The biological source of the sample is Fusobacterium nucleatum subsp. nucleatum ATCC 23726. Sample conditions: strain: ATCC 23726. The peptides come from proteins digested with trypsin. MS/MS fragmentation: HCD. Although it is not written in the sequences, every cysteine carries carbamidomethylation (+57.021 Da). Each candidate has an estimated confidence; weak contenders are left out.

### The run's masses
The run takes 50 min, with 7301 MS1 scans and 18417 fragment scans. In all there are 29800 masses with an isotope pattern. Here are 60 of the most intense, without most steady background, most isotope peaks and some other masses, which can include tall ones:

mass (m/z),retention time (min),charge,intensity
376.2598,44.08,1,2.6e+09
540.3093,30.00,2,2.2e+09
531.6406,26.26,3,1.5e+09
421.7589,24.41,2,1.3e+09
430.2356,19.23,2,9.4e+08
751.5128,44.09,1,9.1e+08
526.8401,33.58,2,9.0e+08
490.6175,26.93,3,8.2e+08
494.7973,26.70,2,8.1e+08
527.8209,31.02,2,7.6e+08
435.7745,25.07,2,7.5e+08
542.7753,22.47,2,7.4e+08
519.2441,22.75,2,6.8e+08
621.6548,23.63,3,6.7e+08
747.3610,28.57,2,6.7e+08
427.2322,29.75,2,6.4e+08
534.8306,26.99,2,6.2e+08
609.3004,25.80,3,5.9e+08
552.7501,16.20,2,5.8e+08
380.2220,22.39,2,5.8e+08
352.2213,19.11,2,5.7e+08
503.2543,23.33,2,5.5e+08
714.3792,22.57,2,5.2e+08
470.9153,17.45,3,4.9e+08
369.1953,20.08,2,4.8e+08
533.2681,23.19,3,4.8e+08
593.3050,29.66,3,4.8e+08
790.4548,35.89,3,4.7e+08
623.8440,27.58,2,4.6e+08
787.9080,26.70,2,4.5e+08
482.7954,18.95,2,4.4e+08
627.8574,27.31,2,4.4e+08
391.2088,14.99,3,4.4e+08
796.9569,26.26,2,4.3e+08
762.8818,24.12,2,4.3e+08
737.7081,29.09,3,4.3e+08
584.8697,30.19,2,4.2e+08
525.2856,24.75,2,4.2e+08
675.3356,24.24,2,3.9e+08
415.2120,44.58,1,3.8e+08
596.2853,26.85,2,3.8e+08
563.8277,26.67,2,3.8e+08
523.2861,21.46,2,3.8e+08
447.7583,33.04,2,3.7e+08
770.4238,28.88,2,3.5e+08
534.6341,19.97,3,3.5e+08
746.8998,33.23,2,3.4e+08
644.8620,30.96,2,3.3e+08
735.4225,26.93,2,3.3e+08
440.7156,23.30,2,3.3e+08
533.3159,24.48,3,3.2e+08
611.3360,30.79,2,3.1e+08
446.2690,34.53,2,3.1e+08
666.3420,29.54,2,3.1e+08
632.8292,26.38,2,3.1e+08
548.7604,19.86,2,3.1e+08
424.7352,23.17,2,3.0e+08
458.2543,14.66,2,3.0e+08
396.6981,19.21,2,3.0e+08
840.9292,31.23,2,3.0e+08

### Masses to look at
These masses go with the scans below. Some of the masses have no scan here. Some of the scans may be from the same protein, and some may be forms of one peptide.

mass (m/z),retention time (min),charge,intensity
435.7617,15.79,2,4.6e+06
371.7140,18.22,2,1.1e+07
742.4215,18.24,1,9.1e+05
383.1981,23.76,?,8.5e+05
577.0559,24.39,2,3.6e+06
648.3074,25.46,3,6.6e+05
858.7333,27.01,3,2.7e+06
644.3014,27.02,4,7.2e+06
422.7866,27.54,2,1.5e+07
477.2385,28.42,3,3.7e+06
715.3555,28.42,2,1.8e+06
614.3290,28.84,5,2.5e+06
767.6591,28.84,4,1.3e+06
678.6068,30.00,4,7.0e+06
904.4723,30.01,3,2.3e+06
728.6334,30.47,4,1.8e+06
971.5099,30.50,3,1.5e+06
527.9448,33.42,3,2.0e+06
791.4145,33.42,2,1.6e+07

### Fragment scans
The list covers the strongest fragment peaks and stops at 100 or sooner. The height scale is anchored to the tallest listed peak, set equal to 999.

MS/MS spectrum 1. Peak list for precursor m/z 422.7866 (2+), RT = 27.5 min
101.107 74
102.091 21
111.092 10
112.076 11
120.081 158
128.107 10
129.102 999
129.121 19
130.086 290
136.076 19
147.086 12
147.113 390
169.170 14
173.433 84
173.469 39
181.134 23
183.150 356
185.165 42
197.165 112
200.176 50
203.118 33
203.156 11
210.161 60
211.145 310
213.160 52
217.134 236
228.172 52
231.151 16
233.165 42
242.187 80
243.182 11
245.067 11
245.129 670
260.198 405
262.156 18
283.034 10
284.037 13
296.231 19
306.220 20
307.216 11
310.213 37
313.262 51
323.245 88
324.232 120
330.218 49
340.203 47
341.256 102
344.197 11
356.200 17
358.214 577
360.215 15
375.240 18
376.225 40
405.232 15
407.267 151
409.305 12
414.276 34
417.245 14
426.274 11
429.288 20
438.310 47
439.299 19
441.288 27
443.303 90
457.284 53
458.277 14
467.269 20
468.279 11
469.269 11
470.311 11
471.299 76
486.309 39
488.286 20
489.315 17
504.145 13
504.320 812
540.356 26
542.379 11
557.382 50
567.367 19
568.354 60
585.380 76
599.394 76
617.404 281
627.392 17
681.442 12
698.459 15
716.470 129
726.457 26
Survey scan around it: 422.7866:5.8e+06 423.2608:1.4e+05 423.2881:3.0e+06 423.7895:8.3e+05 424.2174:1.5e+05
Match: KVLPFLK, probability 0.99
What each peak is: 101.107 a1; 120.081 F immonium; 129.102 y1-H2O; 130.086 y1-NH3; 147.113 y1; 185.165 int. VL-CO; 200.176 a2; 210.161 b2-H2O; 211.145 b2-NH3; 213.160 int. VL; 217.134 int. PF-CO; 228.172 b2; 242.187 y2-H2O; 245.129 int. PF; 260.198 y2; 310.213 int. VLP; 313.262 a3; 323.245 b3-H2O; 324.232 b3-NH3; 341.256 b3; 358.214 int. LPF; 407.267 y3; 414.276 precursor-NH3++; 438.310 b4; 457.284 int. VLPF; 471.299 int. LPFL; 486.309 y4-H2O; 504.320 y4; 557.382 a5; 567.367 b5-H2O; 568.354 b5-NH3; 585.380 b5; 617.404 y5; 681.442 b6-NH3; 698.459 b6; 716.470 y6

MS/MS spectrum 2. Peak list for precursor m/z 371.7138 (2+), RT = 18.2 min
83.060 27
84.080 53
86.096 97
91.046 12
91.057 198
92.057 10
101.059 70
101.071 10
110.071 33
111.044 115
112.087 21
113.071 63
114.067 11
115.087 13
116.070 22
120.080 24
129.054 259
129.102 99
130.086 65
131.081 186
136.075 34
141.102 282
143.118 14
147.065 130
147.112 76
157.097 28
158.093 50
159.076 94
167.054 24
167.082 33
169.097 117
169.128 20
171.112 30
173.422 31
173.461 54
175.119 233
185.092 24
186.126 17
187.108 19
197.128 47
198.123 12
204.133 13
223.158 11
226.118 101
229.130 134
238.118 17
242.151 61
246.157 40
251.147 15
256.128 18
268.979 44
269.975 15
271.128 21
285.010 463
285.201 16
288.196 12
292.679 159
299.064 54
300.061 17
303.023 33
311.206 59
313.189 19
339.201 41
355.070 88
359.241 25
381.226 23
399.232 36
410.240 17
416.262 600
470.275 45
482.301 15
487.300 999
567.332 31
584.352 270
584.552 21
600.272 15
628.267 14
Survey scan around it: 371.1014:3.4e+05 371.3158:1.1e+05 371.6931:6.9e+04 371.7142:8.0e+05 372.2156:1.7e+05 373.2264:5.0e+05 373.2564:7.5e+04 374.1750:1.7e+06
Match: ASPAGIAR, probability 0.99
What each peak is: 86.096 L/I immonium; 112.087 R-NH3 immonium; 131.081 a2; 141.102 int. PA-CO; 143.118 int. GI-CO; 157.097 int. SP-CO; 158.093 y1-NH3; 159.076 b2; 167.082 int. SP-H2O; 169.097 int. PA; 171.112 int. GI; 175.119 y1; 185.092 int. SP; 226.118 int. PAG; 229.130 y2-NH3; 238.118 b3-H2O; 242.151 int. AGI; 246.157 y2; 256.128 b3; 292.679 y6++; 313.189 int. AGIA; 339.201 int. PAGI; 359.241 y3; 399.232 y4-NH3; 410.240 int. PAGIA; 416.262 y4; 470.275 y5-NH3; 487.300 y5; 584.352 y6

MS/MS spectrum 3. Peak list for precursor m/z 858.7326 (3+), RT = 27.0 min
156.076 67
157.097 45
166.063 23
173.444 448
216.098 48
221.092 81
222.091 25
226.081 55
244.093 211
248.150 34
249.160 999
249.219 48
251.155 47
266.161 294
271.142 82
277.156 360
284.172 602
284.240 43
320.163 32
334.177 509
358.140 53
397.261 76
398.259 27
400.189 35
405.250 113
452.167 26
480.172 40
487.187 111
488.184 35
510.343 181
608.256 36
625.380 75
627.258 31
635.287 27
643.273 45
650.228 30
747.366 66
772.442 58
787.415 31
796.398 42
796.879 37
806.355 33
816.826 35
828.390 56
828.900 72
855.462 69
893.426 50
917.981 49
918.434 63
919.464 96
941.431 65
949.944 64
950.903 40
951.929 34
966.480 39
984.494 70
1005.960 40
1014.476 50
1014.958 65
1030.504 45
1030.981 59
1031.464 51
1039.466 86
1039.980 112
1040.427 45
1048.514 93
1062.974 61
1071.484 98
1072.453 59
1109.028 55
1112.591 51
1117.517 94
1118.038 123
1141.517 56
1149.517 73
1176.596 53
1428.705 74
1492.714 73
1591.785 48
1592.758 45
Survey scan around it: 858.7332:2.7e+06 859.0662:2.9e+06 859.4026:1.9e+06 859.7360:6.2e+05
Match: LYGVNENEYSNDKEM[Oxidation]FDLIHK, probability 0.99
What each peak is: 157.097 int. GV; 216.098 int. NE-CO; 221.092 int. YG; 226.081 int. NE-H2O; 244.093 int. NE; 249.160 a2; 266.161 y2-H2O; 271.142 int. GVN; 277.156 b2; 284.172 y2; 320.163 int. YGV; 334.177 b3; 397.261 y3; 480.172 int. YSND; 510.343 y4; 772.442 y6; 796.398 y13-CH4SO++; 828.390 y13++; 919.464 y7; 941.431 y15-NH3++; 949.944 y15++; 1005.960 y16-NH3++; 1030.504 y8-H2O; 1048.514 y8; 1062.974 y17-NH3++; 1071.484 y17++; 1117.517 y19-CH4SO++; 1149.517 y19++; 1176.596 y9; 1492.714 y12; 1591.785 y13-CH4SO

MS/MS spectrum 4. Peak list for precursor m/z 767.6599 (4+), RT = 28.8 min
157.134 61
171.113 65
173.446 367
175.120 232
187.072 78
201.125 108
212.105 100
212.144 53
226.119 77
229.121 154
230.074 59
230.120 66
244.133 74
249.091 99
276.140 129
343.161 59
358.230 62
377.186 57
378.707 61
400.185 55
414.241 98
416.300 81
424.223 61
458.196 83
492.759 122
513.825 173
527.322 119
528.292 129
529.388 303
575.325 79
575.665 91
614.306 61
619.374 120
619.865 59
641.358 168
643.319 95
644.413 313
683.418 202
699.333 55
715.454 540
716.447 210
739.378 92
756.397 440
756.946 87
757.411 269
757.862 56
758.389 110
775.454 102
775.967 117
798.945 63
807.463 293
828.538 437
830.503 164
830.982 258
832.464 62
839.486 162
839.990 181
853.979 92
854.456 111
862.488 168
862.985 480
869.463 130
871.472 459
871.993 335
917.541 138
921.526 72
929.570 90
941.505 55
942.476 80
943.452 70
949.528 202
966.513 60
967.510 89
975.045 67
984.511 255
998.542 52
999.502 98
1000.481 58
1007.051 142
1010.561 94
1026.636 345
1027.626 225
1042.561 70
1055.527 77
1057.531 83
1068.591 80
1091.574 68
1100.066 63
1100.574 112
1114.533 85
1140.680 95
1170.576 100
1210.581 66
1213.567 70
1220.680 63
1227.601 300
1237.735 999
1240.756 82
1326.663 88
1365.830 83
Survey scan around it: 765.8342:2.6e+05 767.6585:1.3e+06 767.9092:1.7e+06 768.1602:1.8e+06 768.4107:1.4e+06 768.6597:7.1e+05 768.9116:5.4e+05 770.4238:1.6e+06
Match: IDKGLNDLDADGVQTM[Oxidation]KPNPTLADLLKR, probability 0.99
What each peak is: 171.113 int. GL; 175.120 y1; 187.072 int. DA; 201.125 a2; 212.105 int. PN; 229.121 b2; 244.133 int. DK; 249.091 int. TM[Oxidation]; 276.140 int. M[Oxidation]K; 343.161 int. LND; 358.230 y6++; 377.186 int. TM[Oxidation]K; 378.707 b7++; 400.185 int. GLND; 414.241 b4; 416.300 y3; 492.759 b9++; 513.825 y9++; 527.322 b5; 529.388 y4; 614.306 b12++; 619.374 y11++; 641.358 b6; 643.319 b18+++; 644.413 y5; 683.418 y12++; 715.454 y6; 739.378 b7-NH3; 756.397 b7; 756.946 y13++; 798.945 y14-NH3++; 807.463 y14++; 828.538 y7; 839.486 y15-CH4SO++; 839.990 y15-CH4SO++ iso1; 862.488 y15-H2O++; 862.985 y15-NH3++; 869.463 b8; 871.472 y15++; 917.541 y17-CH4SO++; 929.570 y8; 949.528 y17++; 966.513 b9-H2O; 975.045 y18-CH4SO++; 984.511 b9; 998.542 y18-NH3++; 1007.051 y18++; 1026.636 y9; 1042.561 y19++; 1055.527 b10; 1091.574 y20-NH3++; 1100.066 y20++; 1100.574 y20++ iso1; 1140.680 y10; 1170.576 b11; 1210.581 b12-NH3; 1227.601 b12; 1237.735 y11; 1326.663 b13; 1365.830 y12

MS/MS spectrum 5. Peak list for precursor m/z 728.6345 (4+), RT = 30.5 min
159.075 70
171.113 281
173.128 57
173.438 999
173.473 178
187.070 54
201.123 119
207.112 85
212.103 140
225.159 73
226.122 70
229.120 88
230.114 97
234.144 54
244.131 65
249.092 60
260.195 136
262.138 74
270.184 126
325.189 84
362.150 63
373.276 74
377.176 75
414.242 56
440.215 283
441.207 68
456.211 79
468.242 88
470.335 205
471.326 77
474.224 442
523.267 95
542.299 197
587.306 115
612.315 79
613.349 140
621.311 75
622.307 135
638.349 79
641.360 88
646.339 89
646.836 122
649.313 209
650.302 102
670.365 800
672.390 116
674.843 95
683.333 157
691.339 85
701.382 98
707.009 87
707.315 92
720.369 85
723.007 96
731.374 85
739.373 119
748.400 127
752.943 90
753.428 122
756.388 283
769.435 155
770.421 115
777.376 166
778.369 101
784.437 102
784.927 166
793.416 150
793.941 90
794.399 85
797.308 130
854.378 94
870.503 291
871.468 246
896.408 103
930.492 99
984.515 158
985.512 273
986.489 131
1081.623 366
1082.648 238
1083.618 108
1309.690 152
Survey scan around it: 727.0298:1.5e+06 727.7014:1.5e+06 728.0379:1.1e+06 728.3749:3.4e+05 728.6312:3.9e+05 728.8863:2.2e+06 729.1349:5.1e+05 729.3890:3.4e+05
Relative to scan 4, the neutral mass is about 156.10 Da lighter. Shared peaks include that scan's b2, b4, b6, b7 and b9. Shifted by that mass, divided by the ion's charge: scan 4's y3 to 260.195 (y2 here), y4 to 373.276 (y3 here), y11 to 1081.623 (y10 here), y17++ to 871.468 (y16++ here).
Match: IDKGLNDLDADGVQTM[Oxidation]KPNPTLADLLK, probability 0.90
What each peak is: 201.123 a2; 229.120 b2; 260.195 y2; 373.276 y3; 414.242 b4; 641.360 b6; 670.365 y12-NH3++; 739.373 b7-NH3; 756.388 b7; 778.369 b15++; 784.437 y14-H2O++; 784.927 y14-NH3++; 871.468 y16++; 984.515 b9; 1081.623 y10

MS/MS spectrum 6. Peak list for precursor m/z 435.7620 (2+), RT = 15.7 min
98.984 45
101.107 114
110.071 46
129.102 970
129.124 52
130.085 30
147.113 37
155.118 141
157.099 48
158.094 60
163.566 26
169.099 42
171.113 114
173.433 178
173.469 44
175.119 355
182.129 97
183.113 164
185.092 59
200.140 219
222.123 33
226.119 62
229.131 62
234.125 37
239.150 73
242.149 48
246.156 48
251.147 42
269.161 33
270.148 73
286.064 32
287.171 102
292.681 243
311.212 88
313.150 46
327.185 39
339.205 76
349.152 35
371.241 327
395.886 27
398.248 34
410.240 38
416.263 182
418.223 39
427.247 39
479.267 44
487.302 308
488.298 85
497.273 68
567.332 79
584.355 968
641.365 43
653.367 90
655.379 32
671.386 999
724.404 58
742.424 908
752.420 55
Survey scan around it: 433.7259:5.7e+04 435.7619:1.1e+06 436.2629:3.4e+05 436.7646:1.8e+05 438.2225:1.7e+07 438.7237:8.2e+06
Relative to scan 2, this peptide measures about 128.10 Da heavier. The peaks in common include that scan's y1, y2, y4, y5, y6 and y6++. Shifted by that mass: that scan's b2 to 287.171 (b3 here).
Match: KASPAGIAR, probability 0.99
What each peak is: 101.107 a1; 157.099 int. SP-CO; 158.094 y1-NH3; 169.099 int. PA; 171.113 int. GI; 175.119 y1; 182.129 b2-H2O; 183.113 b2-NH3; 185.092 int. SP; 200.140 b2; 226.119 int. PAG; 229.131 y2-NH3; 242.149 int. AGI; 246.156 y2; 269.161 b3-H2O; 270.148 b3-NH3; 287.171 b3; 292.681 y6++; 313.150 int. SPAG; 339.205 int. PAGI; 410.240 int. PAGIA; 416.263 y4; 427.247 precursor-NH3++; 487.302 y5; 567.332 y6-NH3; 584.355 y6; 653.367 y7-H2O; 671.386 y7; 724.404 y8-H2O; 742.424 y8

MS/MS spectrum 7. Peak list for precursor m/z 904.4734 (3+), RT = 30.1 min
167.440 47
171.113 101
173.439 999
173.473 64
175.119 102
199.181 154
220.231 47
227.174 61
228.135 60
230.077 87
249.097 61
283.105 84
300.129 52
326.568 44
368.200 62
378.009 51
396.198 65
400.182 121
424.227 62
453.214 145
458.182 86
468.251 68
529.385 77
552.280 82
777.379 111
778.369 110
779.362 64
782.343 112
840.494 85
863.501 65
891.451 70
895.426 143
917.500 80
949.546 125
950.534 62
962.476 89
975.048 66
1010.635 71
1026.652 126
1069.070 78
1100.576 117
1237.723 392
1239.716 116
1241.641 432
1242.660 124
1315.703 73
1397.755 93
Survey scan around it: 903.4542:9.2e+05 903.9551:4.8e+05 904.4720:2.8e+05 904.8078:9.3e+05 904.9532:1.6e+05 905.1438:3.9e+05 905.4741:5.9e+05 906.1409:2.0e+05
Relative to scan 4, this peptide measures about 356.21 Da lighter. Shared peaks include scan 4's y1, y4 and y11. Shifted by that mass: scan 4's b5 to 171.113 (b2 here), b7 to 400.182 (b4 here).
Match: GLNDLDADGVQTM[Oxidation]KPNPTLADLLKR, probability 0.90
What each peak is: 171.113 b2; 175.119 y1; 400.182 b4; 529.385 y4; 1237.723 y11

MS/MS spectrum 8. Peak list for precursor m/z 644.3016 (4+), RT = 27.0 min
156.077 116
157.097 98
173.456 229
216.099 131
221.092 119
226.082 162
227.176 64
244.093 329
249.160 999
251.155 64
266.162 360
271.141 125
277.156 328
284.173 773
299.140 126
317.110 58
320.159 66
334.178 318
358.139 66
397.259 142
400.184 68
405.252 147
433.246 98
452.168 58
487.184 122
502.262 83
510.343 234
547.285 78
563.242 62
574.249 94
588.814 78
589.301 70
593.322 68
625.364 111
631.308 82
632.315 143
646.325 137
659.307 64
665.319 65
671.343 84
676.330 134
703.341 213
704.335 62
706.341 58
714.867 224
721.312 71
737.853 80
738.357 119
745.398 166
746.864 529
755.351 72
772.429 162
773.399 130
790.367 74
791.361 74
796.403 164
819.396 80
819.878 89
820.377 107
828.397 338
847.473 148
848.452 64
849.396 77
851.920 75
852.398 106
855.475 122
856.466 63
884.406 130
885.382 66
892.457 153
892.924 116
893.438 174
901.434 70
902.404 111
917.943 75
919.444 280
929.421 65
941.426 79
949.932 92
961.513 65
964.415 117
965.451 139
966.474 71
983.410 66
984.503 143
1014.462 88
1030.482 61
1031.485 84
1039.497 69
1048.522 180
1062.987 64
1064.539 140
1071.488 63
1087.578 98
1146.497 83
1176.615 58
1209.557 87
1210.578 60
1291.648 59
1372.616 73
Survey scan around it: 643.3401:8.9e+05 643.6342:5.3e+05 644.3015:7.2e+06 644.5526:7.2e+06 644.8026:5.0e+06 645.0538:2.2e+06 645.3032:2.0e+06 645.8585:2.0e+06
Same neutral mass as scan 3, at another charge and at about the same time. Shared peaks include that scan's y3, y4, y6, y8, y9, y13++, y15++ and y17++.
Match: LYGVNENEYSNDKEM[Oxidation]FDLIHK, probability 0.99
What each peak is: 157.097 int. GV; 216.099 int. NE-CO; 221.092 int. YG; 226.082 int. NE-H2O; 227.176 int. LI; 244.093 int. NE; 249.160 a2; 266.162 y2-H2O; 271.141 int. GVN; 277.156 b2; 284.173 y2; 317.110 int. SND; 320.159 int. YGV; 334.178 b3; 358.139 int. NEN; 397.259 y3; 400.184 int. GVNE; 405.252 a4; 433.246 b4; 487.184 int. NENE; 510.343 y4; 547.285 b5; 588.814 y9++; 625.364 y5; 646.325 y10++; 659.307 b6-NH3; 671.343 y11-CH4SO++; 676.330 b6; 703.341 y11++; 714.867 y12-CH4SO++; 737.853 y12-H2O++; 738.357 y12-NH3++; 746.864 y12++; 772.429 y6; 790.367 b7; 819.396 y13-H2O++; 819.878 y13-NH3++; 820.377 y13-NH3++ iso1; 828.397 y13++; 855.475 y7-CH4SO; 884.406 y14-NH3++; 892.924 y14++; 902.404 b8-NH3; 917.943 y15-CH4SO++; 941.426 y15-NH3++; 949.932 y15++; 1014.462 y16++; 1031.485 y8-NH3; 1048.522 y8; 1062.987 y17-NH3++; 1071.488 y17++; 1176.615 y9; 1291.648 y10

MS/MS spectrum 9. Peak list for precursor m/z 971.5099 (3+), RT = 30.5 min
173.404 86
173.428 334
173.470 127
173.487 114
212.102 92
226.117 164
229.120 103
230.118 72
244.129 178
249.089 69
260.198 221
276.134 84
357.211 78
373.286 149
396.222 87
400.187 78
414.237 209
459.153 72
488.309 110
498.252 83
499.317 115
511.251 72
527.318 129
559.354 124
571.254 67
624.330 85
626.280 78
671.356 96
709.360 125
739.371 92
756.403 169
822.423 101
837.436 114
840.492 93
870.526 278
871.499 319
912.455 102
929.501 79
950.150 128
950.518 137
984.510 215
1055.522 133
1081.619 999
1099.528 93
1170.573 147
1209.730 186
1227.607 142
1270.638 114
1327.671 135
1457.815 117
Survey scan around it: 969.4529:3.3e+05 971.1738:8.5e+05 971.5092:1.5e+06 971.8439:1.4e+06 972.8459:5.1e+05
Match: IDKGLNDLDADGVQTM[Oxidation]KPNPTLADLLK selected as M+1, probability 0.99
What each peak is: 212.102 int. PN; 229.120 b2; 244.129 int. DK; 260.198 y2; 357.211 b3; 373.286 y3; 396.222 b4-H2O; 400.187 int. GLND; 414.237 b4; 488.309 y4; 527.318 b5; 559.354 y5; 624.330 b6-NH3; 739.371 b7-NH3; 756.403 b7; 870.526 y8; 871.499 y16++; 984.510 b9; 1055.522 b10; 1081.619 y10; 1170.573 b11; 1209.730 y11; 1227.607 b12; 1457.815 y13

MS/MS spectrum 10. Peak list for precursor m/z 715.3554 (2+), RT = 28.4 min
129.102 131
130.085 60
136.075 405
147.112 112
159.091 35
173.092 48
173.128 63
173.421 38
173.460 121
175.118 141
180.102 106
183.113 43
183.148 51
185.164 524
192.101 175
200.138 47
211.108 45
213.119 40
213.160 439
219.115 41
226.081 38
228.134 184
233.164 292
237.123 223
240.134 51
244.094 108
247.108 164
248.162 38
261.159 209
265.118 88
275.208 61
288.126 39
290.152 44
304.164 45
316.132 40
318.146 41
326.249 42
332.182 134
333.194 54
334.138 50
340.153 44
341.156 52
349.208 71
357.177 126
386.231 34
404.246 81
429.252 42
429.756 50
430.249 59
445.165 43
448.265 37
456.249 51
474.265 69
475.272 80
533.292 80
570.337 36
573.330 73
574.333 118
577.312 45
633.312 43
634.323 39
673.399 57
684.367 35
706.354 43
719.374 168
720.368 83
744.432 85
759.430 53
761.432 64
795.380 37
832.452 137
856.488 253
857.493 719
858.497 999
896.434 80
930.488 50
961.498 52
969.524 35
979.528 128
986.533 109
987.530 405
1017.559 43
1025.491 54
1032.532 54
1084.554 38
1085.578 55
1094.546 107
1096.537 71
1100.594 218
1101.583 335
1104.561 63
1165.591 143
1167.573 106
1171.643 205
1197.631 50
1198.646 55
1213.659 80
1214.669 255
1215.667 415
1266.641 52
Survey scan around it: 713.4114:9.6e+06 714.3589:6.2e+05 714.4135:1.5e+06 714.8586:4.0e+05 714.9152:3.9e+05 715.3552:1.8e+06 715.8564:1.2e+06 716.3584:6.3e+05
Match: YTADFLWEEKK, probability 0.99
What each peak is: 129.102 y1-H2O; 130.085 y1-NH3; 136.075 Y immonium; 147.112 y1; 159.091 W immonium; 237.123 a2; 247.108 b2-H2O; 265.118 b2; 275.208 y2; 318.146 b3-H2O; 404.246 y3; 533.292 y4; 706.354 precursor-H2O++; 719.374 y5; 832.452 y6; 961.498 y7-H2O; 979.528 y7; 1094.546 y8; 1165.591 y9; 1266.641 y10

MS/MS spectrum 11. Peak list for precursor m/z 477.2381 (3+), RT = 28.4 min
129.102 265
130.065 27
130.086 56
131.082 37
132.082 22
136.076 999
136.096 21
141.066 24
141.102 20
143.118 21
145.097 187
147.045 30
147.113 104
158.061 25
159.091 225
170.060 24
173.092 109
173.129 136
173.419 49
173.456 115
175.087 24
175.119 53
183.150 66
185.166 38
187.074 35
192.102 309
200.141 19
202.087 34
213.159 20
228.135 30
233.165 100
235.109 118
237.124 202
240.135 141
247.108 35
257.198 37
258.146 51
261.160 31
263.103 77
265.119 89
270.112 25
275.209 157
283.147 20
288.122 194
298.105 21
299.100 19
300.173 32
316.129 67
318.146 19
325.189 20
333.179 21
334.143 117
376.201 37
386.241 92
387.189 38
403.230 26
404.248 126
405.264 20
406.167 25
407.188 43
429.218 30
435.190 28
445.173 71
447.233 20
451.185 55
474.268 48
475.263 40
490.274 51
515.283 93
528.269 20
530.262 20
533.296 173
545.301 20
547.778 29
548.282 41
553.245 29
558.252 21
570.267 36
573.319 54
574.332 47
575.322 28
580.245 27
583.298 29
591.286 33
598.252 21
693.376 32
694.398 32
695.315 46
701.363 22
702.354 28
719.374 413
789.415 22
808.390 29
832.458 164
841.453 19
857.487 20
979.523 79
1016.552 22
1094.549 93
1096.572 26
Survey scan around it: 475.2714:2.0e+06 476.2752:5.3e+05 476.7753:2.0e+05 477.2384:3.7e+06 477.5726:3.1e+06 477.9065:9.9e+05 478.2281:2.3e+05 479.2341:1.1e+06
Same neutral mass as scan 10, in a different charge state and at about the same time. The peaks in common include scan 10's y1, y2, y3, y4, y5, y6, y7 and y8.
Match: YTADFLWEEKK, probability 0.99
What each peak is: 129.102 y1-H2O; 130.086 y1-NH3; 136.076 Y immonium; 145.097 int. TA-CO; 147.113 y1; 159.091 W immonium; 173.092 int. TA; 187.074 int. AD; 233.165 int. FL-CO; 235.109 int. DF-CO; 237.124 a2; 247.108 b2-H2O; 257.198 y2-H2O; 258.146 y4-H2O++; 261.160 int. FL; 263.103 int. DF; 265.119 b2; 270.112 int. TAD-H2O; 275.209 y2; 288.122 int. TAD; 300.173 int. LW; 316.129 int. WE; 318.146 b3-H2O; 334.143 int. ADF; 386.241 y3-H2O; 387.189 int. EEK; 404.248 y3; 429.218 int. LWE; 435.190 int. TADF; 445.173 int. WEE; 451.185 b4; 490.274 y7++; 515.283 y4-H2O; 533.296 y4; 547.778 y8++; 580.245 b5-H2O; 583.298 y9++; 598.252 b5; 701.363 y5-H2O; 702.354 y5-NH3; 719.374 y5; 832.458 y6; 979.523 y7; 1094.549 y8

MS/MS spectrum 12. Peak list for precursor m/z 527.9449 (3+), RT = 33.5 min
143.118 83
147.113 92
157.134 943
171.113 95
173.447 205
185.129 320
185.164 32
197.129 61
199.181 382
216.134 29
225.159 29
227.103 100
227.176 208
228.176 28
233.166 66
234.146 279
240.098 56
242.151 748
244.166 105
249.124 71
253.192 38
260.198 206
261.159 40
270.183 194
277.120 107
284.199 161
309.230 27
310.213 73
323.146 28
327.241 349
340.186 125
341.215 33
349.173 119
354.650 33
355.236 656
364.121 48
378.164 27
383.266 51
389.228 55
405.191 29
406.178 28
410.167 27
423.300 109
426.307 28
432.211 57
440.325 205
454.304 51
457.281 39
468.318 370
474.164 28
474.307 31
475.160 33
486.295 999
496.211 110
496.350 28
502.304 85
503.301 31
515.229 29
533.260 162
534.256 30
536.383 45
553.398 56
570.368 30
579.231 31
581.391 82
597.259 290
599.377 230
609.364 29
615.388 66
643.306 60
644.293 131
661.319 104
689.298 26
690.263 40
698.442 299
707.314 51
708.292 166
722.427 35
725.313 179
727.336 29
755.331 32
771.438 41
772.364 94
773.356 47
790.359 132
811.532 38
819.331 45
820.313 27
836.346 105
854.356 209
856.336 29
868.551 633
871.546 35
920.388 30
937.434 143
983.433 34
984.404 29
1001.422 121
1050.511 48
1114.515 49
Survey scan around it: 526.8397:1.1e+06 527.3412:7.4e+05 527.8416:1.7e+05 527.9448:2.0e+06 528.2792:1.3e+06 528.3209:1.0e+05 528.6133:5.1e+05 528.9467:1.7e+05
Match: ILGAILFEQTM[Oxidation]DSK, probability 0.99
What each peak is: 147.113 y1; 199.181 a2; 216.134 y2-H2O; 227.176 b2; 234.146 y2; 240.098 y4-NH3++; 284.199 b3; 327.241 a4; 349.173 y3; 354.650 y6-NH3++; 355.236 b4; 364.121 int. TM[Oxidation]D; 432.211 y4-CH4SO; 440.325 a5; 468.318 b5; 496.211 y4; 533.260 y5-CH4SO; 597.259 y5; 661.319 y6-CH4SO; 707.314 y6-H2O; 708.292 y6-NH3; 725.313 y6; 790.359 y7-CH4SO; 836.346 y7-H2O; 854.356 y7; 937.434 y8-CH4SO; 983.433 y8-H2O; 984.404 y8-NH3; 1001.422 y8; 1050.511 y9-CH4SO; 1114.515 y9
Probable second peptide in the scan: AIGLVIPELK/2 at m/z 526.84, with 185.129 b2; 242.151 b3; 260.198 y2; 454.304 b5; 486.295 y4; 599.377 y5; 698.442 y6; 811.532 y7; 868.551 y8

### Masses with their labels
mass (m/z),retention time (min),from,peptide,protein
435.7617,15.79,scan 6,KASPAGIAR,fda
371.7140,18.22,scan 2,ASPAGIAR,fda
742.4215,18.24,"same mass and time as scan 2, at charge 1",ASPAGIAR,fda
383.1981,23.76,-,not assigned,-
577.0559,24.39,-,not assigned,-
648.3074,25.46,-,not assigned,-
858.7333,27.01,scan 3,LYGVNENEYSNDKEM[Oxidation]FDLIHK,fda
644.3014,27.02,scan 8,LYGVNENEYSNDKEM[Oxidation]FDLIHK,fda
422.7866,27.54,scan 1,KVLPFLK,fda
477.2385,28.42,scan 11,YTADFLWEEKK,fda
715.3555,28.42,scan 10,YTADFLWEEKK,fda
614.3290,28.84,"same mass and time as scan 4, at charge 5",IDKGLNDLDADGVQTM[Oxidation]KPNPTLADLLKR,fda
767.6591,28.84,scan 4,IDKGLNDLDADGVQTM[Oxidation]KPNPTLADLLKR,fda
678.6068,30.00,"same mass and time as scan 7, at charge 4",GLNDLDADGVQTM[Oxidation]KPNPTLADLLKR,fda
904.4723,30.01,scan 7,GLNDLDADGVQTM[Oxidation]KPNPTLADLLKR,fda
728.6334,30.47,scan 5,IDKGLNDLDADGVQTM[Oxidation]KPNPTLADLLK,fda
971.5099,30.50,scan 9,IDKGLNDLDADGVQTM[Oxidation]KPNPTLADLLK selected as M+1,fda
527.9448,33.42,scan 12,ILGAILFEQTM[Oxidation]DSK,fda
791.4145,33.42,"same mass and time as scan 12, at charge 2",ILGAILFEQTM[Oxidation]DSK,fda

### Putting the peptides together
- Scans 1, 2, 3, 4, 5, 6, 7, 8, 9, 10, 11 and 12: 9 peptides of Fructose-bisphosphate aldolase class 1 (fda, Q8RGH3). These scans cover residues 31-51, 67-80, 85-129 and 146-154 of its 295 residues.